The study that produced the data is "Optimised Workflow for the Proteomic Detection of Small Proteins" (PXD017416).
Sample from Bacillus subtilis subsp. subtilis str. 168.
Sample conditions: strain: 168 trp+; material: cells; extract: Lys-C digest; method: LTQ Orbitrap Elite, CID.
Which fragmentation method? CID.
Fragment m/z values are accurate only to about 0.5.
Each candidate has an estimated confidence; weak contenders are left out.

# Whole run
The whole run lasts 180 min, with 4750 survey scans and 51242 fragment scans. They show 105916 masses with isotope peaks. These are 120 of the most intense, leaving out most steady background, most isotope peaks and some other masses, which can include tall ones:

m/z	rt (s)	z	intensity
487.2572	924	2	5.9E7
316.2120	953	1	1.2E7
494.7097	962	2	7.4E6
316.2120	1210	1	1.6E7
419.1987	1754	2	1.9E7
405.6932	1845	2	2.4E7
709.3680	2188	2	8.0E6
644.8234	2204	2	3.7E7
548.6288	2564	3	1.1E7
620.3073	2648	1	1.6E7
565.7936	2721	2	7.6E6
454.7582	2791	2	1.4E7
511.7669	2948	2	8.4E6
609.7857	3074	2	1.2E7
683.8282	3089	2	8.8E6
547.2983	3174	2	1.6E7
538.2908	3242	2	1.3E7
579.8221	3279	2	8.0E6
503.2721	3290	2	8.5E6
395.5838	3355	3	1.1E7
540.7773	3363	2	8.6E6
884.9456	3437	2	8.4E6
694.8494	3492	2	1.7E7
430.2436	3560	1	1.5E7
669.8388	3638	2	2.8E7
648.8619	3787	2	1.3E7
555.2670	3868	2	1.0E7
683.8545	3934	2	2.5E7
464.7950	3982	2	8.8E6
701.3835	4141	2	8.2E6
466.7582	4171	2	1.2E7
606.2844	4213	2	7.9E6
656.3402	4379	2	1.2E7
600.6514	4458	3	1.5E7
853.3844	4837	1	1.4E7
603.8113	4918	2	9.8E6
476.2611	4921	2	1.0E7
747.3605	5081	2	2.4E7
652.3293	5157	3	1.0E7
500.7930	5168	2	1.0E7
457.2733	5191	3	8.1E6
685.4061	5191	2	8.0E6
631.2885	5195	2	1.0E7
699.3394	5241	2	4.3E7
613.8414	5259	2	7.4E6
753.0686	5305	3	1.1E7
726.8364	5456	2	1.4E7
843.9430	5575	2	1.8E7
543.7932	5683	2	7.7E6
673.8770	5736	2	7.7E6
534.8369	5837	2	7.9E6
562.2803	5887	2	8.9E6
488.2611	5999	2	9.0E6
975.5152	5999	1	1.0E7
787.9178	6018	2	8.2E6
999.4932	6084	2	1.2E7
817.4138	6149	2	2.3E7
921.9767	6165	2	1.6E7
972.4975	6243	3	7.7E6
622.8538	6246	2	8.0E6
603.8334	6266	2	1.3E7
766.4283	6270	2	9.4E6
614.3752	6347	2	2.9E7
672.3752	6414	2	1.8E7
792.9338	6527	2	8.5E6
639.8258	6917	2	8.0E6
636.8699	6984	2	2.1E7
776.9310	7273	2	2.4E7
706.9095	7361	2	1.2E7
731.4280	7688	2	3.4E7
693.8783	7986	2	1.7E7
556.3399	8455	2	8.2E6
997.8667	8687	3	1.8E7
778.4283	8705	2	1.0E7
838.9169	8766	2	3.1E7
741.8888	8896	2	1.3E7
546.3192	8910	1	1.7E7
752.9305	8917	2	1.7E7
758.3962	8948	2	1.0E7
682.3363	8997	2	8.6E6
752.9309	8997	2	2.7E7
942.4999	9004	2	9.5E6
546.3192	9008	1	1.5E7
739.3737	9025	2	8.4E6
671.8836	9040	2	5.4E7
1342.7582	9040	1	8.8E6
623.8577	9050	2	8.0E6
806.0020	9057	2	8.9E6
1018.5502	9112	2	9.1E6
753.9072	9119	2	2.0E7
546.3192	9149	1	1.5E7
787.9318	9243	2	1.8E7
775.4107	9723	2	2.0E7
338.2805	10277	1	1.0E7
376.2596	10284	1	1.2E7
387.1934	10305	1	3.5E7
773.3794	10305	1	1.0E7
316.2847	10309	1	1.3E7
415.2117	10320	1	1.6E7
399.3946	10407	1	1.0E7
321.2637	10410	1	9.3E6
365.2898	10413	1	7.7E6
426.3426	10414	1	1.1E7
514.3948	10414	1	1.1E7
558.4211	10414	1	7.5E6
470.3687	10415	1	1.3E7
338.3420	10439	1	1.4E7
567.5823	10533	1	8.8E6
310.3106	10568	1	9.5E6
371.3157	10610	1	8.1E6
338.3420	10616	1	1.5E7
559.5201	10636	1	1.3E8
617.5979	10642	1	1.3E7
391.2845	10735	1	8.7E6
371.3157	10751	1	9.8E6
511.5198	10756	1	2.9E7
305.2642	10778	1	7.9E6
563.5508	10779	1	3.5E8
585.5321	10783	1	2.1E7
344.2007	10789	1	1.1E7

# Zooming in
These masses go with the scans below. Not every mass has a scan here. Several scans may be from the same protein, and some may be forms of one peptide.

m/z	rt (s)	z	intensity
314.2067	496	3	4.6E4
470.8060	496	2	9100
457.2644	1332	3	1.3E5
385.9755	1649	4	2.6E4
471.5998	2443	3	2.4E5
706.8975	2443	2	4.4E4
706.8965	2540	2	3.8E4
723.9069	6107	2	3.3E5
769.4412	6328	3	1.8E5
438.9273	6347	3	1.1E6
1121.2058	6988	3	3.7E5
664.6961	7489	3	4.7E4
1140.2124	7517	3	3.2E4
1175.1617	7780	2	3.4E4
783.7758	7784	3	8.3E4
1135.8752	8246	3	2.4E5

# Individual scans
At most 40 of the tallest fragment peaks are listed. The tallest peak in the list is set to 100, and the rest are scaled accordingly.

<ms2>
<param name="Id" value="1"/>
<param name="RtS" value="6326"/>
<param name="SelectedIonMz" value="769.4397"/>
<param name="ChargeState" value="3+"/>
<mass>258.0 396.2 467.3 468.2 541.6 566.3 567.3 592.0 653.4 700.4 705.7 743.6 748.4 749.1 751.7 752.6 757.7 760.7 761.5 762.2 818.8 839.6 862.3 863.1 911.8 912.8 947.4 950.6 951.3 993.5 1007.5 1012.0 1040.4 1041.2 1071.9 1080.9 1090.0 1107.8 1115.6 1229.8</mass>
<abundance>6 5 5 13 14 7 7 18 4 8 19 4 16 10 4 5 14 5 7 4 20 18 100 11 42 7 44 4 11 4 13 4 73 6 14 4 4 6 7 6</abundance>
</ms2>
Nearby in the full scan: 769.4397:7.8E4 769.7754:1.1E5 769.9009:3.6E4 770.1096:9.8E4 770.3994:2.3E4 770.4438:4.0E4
Assignment: QVGEAVSILNLTPRAASPIIEK - 99%
From: Large ribosomal subunit protein uL22 (rplV, P42060)
Fragment ions:
mz,ion
757.7,y7
541.6,y10 2+ +PRA
592.0,y11 2+ +T
705.7,y13 2+ +NL
762.2,y14 2+ +L
818.8,y15 2+ +I
862.3,y16 2+ +S
911.8,y17 2+ +V
947.4,y18 2+ +A
1012.0,y19 2+ +E
1040.4,y20 2+ +G
258.0,y2-H2O
396.2,b4-H2O
467.3,b5-H2O
468.2,b5-NH3
566.3,b6-H2O
567.3,b6-NH3
993.5,b10-H2O
950.6,b19-H2O 2+
1007.5,b20-H2O 2+ or b20-NH3 2+
1071.9,b21-H2O 2+ or b21-NH3 2+

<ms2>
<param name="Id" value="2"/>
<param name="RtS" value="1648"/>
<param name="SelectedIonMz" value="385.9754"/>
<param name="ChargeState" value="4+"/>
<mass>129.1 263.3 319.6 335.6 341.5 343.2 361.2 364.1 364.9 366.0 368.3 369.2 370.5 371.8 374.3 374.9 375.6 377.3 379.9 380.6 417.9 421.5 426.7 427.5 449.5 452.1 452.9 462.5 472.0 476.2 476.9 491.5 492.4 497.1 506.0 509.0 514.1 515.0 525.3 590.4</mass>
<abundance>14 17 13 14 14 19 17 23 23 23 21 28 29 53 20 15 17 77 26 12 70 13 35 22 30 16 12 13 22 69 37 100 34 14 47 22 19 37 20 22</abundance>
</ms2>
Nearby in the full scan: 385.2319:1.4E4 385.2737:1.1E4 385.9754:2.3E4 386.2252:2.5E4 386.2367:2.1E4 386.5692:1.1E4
Assignment: [Carbamyl]-RTSHITIVVSEKK - 75%; something else - 25%
From: Large ribosomal subunit protein uL22 (rplV, P42060), if the peptide is right
Fragment ions:
mz,ion
491.5,y4
590.4,y5 +V
509.0,y9 2+
525.3,b4
263.3,b4 2+
370.5,b6 2+ +IT
426.7,b7 2+ +I
476.2,b8 2+ +V
417.9,b7-H2O 2+
492.4,y4 isotope

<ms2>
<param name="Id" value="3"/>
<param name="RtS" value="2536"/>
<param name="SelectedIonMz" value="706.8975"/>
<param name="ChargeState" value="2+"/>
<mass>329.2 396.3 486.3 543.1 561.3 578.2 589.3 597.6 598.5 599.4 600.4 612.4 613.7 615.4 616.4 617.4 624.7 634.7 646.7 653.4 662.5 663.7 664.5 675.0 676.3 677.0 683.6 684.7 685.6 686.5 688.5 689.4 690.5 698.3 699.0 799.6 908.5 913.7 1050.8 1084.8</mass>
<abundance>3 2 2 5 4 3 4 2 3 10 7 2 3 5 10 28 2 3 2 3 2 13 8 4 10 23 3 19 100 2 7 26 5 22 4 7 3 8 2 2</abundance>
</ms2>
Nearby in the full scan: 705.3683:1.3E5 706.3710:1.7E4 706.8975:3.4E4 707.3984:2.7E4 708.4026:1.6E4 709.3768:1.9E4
Assignment: unidentified

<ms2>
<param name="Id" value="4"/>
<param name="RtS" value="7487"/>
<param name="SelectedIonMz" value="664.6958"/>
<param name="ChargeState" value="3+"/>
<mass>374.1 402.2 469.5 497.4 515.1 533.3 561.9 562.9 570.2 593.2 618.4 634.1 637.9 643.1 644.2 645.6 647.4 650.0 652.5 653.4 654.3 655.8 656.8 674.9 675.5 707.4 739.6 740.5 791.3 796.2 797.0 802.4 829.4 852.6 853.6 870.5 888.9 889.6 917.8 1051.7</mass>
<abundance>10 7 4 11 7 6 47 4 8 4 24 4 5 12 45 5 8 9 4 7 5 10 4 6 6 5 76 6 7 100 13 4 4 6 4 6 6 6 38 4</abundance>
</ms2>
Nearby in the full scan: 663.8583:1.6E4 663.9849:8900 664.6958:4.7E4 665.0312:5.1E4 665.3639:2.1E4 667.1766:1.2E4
Assignment: GTGWIEILGAGMVHPNVLK - 99%
From: Phenylalanine--tRNA ligase alpha subunit (pheS, P17921)
Fragment ions:
mz,ion
570.2,y5
707.4,y6 +H
533.3,y10 2+
561.9,y11 2+ +G
618.4,y12 2+ +L
674.9,y13 2+ +I
739.6,y14 2+ +E
796.2,y15 2+ +I
888.9,y16 2+ +W
917.8,y17 2+ +G
402.2,b4
515.1,b5 +I
644.2,b6 +E
870.5,b8 +IL
643.1,b13 2+
374.1,a4
497.4,y9 2+ or b5-H2O

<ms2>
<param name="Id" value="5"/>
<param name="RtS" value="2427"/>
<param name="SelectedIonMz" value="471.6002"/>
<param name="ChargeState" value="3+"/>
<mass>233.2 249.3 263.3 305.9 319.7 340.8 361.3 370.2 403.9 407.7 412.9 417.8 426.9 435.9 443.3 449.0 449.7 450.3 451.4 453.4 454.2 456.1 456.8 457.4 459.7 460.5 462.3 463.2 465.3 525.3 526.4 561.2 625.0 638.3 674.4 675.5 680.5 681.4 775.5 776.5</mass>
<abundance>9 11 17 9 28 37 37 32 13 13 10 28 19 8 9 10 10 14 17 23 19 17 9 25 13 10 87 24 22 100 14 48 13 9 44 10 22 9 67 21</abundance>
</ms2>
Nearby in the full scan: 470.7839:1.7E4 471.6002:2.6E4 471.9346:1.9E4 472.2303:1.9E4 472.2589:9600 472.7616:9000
Assignment: [Carbamyl]-RTSHITIVVSEK - 30%; something else - 70%
From: Large ribosomal subunit protein uL22 (rplV, P42060), if the peptide is right
Fragment ions:
mz,ion
462.3,y4
674.4,y6 +IV
775.5,y7 +T
525.3,b4
263.3,b4 2+
638.3,b5 +I
319.7,b5 2+
426.9,b7 2+ +TI
361.3,b6-H2O 2+
625.0,b11-H2O 2+
370.2,b6 2+ or b3-H2O
463.2,y4 isotope
526.4,b4 isotope
675.5,y6 isotope
776.5,y7 isotope

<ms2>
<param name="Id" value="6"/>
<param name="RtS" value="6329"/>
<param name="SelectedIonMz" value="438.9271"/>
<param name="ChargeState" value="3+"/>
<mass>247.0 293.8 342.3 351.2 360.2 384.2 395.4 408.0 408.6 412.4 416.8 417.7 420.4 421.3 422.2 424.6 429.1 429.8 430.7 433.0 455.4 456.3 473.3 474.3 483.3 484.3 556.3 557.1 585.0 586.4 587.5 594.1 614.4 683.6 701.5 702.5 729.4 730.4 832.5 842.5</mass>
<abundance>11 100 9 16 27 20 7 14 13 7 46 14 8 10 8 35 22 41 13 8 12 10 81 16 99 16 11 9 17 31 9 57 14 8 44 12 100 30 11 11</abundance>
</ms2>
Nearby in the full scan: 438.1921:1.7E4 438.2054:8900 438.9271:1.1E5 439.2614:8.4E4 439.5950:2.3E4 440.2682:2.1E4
Assignment: [Carbamyl]-ARLVMDLIRGK - 85%; something else - 15%
From: Large ribosomal subunit protein uL22 (rplV, P42060)
Fragment ions:
mz,ion
360.2,y3 +RGK
473.3,y4 +I
586.4,y5 +L
293.8,y5 2+
701.5,y6 +D
351.2,y6 2+
832.5,y7 +M
416.8,y7 2+
384.2,b3 +[Carbamyl]-ARL
483.3,b4 +V
614.4,b5 +M
729.4,b6 +D
842.5,b7 +L
556.3,b9 2+ +IR
585.0,b10 2+ +G
342.3,y6-H2O 2+ or y3-H2O
455.4,y4-H2O or a4
433.0,prec-H2O 3+
474.3,y4 isotope
484.3,b4 isotope
587.5,y5 isotope
702.5,y6 isotope
730.4,b6 isotope

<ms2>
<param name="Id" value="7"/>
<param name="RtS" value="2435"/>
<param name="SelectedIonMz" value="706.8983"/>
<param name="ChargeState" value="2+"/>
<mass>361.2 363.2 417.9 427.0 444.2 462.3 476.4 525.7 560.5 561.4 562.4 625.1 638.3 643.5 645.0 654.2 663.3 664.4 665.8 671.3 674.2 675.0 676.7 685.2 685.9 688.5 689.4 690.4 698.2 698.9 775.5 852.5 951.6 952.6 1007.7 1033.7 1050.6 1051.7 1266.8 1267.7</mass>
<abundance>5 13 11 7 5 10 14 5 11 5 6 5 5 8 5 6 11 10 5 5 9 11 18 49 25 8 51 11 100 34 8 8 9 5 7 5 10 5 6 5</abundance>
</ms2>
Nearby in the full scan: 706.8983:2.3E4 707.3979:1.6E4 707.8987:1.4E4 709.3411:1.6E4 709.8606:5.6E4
Assignment: [Carbamyl]-RTSHITIVVSEK - 40%; something else - 60%
From: Large ribosomal subunit protein uL22 (rplV, P42060), if the peptide is right
Fragment ions:
mz,ion
363.2,y3 +SEK
462.3,y4 +V
775.5,y7 +TIV
638.3,b5
852.5,b7 +TI
951.6,b8 +V
476.4,b8 2+
1050.6,b9 +V
1266.8,b11 +SE
444.2,y4-H2O
1007.7,y9-H2O
417.9,b7-H2O 2+
1033.7,b9-NH3
560.5,b10-H2O 2+
698.2,prec-H2O 2+
698.9,prec-NH3 2+
952.6,b8 isotope
1051.7,b9 isotope
1267.7,b11 isotope

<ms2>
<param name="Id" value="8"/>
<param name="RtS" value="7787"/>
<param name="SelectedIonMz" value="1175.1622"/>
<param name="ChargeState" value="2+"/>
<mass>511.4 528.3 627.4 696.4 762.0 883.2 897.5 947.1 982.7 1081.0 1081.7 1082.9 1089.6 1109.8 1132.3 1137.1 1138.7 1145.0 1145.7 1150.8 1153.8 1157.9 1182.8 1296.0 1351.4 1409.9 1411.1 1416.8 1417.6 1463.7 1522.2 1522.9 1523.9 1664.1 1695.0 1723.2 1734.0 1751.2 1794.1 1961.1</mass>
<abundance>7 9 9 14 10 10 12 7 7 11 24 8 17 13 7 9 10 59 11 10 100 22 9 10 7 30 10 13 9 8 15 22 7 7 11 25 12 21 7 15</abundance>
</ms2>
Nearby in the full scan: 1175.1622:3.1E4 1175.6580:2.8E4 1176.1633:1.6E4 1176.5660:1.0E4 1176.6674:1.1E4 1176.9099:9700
Assignment: [Carbamyl]-QVGEAVSILNLTPRAASPIIEK - 85%; something else - 15%
From: Large ribosomal subunit protein uL22 (rplV, P42060)
Fragment ions:
mz,ion
1081.7,y10
1182.8,y11 +T
1296.0,y12 +L
1409.9,y13 +N
1522.9,y14 +L
1723.2,y16 +SI
947.1,y18 2+ +AV
1089.6,y21 2+ +VGE
528.3,b5
627.4,b6 +V
1522.2,b14
1664.1,b16 +AA
1751.2,b17 +S
1961.1,b19 +PI
1081.0,y21-H2O 2+
511.4,b5-NH3
696.4,b7-H2O
1150.8,b11-NH3
1734.0,b17-NH3
1082.9,y10 isotope
1411.1,y13 isotope
1523.9,y14 isotope

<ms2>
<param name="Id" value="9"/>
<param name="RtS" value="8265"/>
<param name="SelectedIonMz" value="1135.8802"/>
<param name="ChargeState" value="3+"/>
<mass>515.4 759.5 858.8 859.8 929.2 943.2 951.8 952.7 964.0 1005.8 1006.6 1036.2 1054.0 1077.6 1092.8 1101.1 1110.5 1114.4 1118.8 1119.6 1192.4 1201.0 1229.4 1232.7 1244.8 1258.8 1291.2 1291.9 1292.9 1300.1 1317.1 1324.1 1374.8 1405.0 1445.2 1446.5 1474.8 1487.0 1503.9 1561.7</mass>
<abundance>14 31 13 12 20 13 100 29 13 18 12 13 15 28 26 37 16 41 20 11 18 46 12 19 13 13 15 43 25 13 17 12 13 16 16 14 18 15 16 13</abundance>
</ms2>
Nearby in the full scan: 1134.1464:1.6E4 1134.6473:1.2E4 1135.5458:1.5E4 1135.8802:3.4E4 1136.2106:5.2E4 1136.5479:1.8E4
Assignment: SAIANAEHNYEM[Oxidation]DVNNLVISQAFVDEGPTLK - 75%; SAIANAEH[Oxidation]NYEMDVNNLVISQAFVDEGPTLK - 15%
Same sequence; the site is what is uncertain.
From: a variant or close relative of Large ribosomal subunit protein uL22 (rplV, P42060)
Fragment ions for the leading candidate:
mz,ion
515.4,y5
759.5,y7 +DE
858.8,y8 +V
1005.8,y9 +F
1291.9,y12 +SQA
1405.0,y13 +I
1503.9,y14 +V
1561.7,b14
951.8,b17 2+ +NNL
1201.0,b22 2+
1446.5,b26 2+
1474.8,b27 2+ +G
1487.0,y14-NH3
943.2,b17-H2O 2+
1092.8,b20-H2O 2+
1192.4,b22-H2O 2+
1101.1,y30-H2O 3+ or b20 2+
1006.6,y9 isotope
1292.9,y12 isotope

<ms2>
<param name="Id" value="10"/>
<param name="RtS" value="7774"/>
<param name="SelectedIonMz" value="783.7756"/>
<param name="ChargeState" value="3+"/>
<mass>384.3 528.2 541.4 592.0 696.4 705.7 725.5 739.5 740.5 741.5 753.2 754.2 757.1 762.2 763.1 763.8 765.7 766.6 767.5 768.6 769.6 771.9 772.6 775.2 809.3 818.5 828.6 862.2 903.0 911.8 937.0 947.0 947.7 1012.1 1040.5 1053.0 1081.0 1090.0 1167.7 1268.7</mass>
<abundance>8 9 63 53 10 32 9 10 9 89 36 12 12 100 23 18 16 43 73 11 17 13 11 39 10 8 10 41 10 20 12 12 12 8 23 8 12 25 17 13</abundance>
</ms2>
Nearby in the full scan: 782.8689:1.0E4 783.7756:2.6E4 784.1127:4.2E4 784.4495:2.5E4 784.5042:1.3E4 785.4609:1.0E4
Same neutral mass as scan 8, in a different charge state and at about the same time. The peaks in common include that scan's b5, y18 2+ and y21 2+.
Assignment: [Carbamyl]-QVGEAVSILNLTPRAASPIIEK - 90%
From: Large ribosomal subunit protein uL22 (rplV, P42060)
Fragment ions:
mz,ion
828.6,y8
541.4,y10 2+ +PR
592.0,y11 2+ +T
705.7,y13 2+ +NL
762.2,y14 2+ +L
818.5,y15 2+ +I
862.2,y16 2+ +S
911.8,y17 2+ +V
947.0,y18 2+ +A
1040.5,y20 2+ +GE
1090.0,y21 2+ +V
528.2,b5
1167.7,b11
1268.7,b12 +T
739.5,y7-H2O
696.4,b7-H2O or y13-H2O 2+

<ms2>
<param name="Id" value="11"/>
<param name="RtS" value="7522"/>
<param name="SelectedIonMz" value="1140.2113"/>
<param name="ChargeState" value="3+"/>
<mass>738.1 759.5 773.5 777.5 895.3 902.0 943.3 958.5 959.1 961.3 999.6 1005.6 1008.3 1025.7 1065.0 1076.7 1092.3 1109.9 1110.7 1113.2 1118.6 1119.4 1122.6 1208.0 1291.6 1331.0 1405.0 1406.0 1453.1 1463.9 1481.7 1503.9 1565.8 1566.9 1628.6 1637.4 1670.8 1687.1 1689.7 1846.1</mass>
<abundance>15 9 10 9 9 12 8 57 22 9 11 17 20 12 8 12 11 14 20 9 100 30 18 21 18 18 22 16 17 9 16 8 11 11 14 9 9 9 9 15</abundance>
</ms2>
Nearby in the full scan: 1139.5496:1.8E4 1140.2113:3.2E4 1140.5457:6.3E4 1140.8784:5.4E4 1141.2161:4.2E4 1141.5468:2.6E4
Assignment: [Carbamidomethyl]-SAIANAEHNYEMDANNLVISQAFVDEGPTLK - 20%; SAIANAEH[Carbamidomethyl]NYEMDANNLVISQAFVDEGPTLK - 5%; SAIANAEHNYEMD[Carbamidomethyl]ANNLVISQAFVDEGPTLK - 5%; something else - 70%
Same sequence; the site is what is uncertain.
From: Large ribosomal subunit protein uL22 (rplV, P42060), if the peptide is right
Fragment ions for the leading candidate:
mz,ion
759.5,y7
1005.6,y9 +FV
1076.7,y10 +A
1291.6,y12 +SQ
1503.9,y14 +VI
1092.3,y30 3+
902.0,b16 2+
1008.3,b18 2+ +LV
1208.0,b22 2+
1331.0,b24 2+ +FV
1110.7,b10-H2O
1670.8,b15-H2O
958.5,b17 2+ or y18 2+
1453.1,b26 2+ or y26 2+

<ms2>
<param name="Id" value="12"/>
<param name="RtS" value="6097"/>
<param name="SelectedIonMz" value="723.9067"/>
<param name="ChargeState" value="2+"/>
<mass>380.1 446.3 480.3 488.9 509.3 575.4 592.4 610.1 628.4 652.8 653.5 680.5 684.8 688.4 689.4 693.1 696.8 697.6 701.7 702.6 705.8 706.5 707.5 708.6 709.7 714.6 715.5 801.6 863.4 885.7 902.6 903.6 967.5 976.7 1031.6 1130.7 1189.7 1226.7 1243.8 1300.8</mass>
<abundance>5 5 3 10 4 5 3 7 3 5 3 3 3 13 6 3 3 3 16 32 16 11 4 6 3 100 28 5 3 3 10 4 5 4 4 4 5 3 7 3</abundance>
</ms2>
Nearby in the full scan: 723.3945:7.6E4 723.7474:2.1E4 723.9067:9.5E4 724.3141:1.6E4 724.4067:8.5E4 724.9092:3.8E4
Assignment: [Carbamyl]-VVNDIRVQYLGK - 85%; something else - 15%
From: Phenylalanine--tRNA ligase alpha subunit (pheS, P17921)
Fragment ions:
mz,ion
480.3,y4
976.7,y8
488.9,y8 2+
967.5,b8
1130.7,b9 +Y
1243.8,b10 +L
1300.8,b11 +G
1226.7,b10-NH3
714.6,prec-H2O 2+

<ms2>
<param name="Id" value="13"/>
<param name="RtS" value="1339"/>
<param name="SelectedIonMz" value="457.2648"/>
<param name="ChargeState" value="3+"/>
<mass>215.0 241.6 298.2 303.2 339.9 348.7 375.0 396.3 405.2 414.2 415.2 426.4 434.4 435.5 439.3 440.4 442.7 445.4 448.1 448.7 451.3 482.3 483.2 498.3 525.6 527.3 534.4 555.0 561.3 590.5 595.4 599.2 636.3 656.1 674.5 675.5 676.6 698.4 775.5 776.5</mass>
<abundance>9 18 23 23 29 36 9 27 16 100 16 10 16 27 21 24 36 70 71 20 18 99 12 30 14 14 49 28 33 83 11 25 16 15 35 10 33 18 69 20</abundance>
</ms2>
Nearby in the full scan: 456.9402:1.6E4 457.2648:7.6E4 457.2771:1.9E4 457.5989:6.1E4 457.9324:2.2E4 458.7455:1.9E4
Assignment: RTSHITIVVSEK - 90%
From: Large ribosomal subunit protein uL22 (rplV, P42060)
Fragment ions:
mz,ion
561.3,y5
674.5,y6 +I
775.5,y7 +T
482.3,b4
241.6,b4 2+
595.4,b5 +I
348.7,b6 2+ +T
405.2,b7 2+ +I
339.9,b6-H2O 2+
396.3,b7-H2O 2+
451.3,prec-H2O 3+
483.2,b4 isotope
675.5,y6 isotope
776.5,y7 isotope

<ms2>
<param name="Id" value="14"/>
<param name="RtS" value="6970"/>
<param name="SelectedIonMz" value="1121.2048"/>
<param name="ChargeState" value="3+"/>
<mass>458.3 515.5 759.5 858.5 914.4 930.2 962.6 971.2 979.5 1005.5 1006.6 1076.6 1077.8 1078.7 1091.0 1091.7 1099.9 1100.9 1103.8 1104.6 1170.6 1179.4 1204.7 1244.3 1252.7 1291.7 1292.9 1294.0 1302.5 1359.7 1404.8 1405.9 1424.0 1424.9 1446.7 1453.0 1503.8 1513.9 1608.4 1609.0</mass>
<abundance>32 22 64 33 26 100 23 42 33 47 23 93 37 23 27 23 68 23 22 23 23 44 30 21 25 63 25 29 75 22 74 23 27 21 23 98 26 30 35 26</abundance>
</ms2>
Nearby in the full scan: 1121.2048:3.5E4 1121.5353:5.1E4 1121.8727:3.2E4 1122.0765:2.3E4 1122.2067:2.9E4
Assignment: SAIANAEHNYEMDANNLVISQAFVDEGPTLK - 90%
From: Large ribosomal subunit protein uL22 (rplV, P42060)
Fragment ions:
mz,ion
458.3,y4
515.5,y5 +G
759.5,y7 +DE
858.5,y8 +V
1005.5,y9 +F
1076.6,y10 +A
1204.7,y11 +Q
1291.7,y12 +S
1404.8,y13 +I
1503.8,y14 +V
1446.7,b13
930.2,b17 2+
979.5,b18 2+ +V
1179.4,b22 2+
1252.7,b23 2+ +F
1302.5,b24 2+ +V
1359.7,b25 2+ +D
1424.0,b26 2+ +E
1453.0,b27 2+ +G
1608.4,b30 2+ +PTL
1006.6,y9 isotope
1077.8,y10 isotope
1292.9,y12 isotope
1405.9,y13 isotope

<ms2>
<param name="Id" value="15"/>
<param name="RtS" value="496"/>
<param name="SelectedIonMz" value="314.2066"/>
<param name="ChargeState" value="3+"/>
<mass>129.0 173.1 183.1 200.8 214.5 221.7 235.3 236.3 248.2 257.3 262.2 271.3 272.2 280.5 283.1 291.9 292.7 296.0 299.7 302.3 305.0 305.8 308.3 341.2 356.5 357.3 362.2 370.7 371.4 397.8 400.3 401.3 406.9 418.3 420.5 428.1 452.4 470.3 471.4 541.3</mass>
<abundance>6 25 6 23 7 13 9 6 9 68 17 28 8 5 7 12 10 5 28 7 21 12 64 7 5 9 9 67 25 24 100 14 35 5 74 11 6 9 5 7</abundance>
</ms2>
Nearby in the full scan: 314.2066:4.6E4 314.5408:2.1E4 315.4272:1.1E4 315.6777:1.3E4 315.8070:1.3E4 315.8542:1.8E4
Assignment: TVRIAPRK - 99%
From: Large ribosomal subunit protein uL22 (rplV, P42060)
Fragment ions:
mz,ion
400.3,y3 +PRK
292.7,y5 2+ +IA
370.7,y6 2+ +R
420.5,y7 2+ +V
357.3,b3 +TVR
470.3,b4 +I
541.3,b5 +A
271.3,b5 2+
397.8,b7 2+ +PR
129.0,y1-H2O
183.1,b2-H2O
452.4,b4-H2O
262.2,b5-H2O 2+
173.1,a2
308.3,prec-H2O 3+
401.3,y3 isotope

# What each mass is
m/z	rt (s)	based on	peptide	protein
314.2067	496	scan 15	TVRIAPRK	rplV
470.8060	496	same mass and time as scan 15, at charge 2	TVRIAPRK	rplV
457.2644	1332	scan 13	RTSHITIVVSEK	rplV
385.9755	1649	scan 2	[Carbamyl]-RTSHITIVVSEKK (uncertain)	rplV, if the peptide is right
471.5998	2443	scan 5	[Carbamyl]-RTSHITIVVSEK (only a guess)	rplV, if the peptide is right
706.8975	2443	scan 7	[Carbamyl]-RTSHITIVVSEK (only a guess)	rplV, if the peptide is right
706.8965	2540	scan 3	unassigned	-
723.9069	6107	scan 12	[Carbamyl]-VVNDIRVQYLGK	pheS
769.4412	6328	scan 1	QVGEAVSILNLTPRAASPIIEK	rplV
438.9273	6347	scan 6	[Carbamyl]-ARLVMDLIRGK	rplV
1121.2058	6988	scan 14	SAIANAEHNYEMDANNLVISQAFVDEGPTLK	rplV
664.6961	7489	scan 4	GTGWIEILGAGMVHPNVLK	pheS
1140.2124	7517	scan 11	[Carbamidomethyl]-SAIANAEHNYEMDANNLVISQAFVDEGPTLK (only a guess)	rplV, if the peptide is right
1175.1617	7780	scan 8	[Carbamyl]-QVGEAVSILNLTPRAASPIIEK	rplV
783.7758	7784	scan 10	[Carbamyl]-QVGEAVSILNLTPRAASPIIEK	rplV
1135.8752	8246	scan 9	SAIANAEHNYEM[Oxidation]DVNNLVISQAFVDEGPTLK (site uncertain)	a variant or close relative of rplV

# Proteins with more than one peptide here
- Scans 1, 6, 8, 9, 10, 13, 14 and 15: 6 peptides of Large ribosomal subunit protein uL22 (rplV, P42060) or of its close relatives. Scans 2, 5, 7 and 11 may belong here too.
- Scans 4 and 12: 2 peptides of Phenylalanine--tRNA ligase alpha subunit (pheS, P17921). These scans cover residues 24-35 and 278-296 of its 344 residues.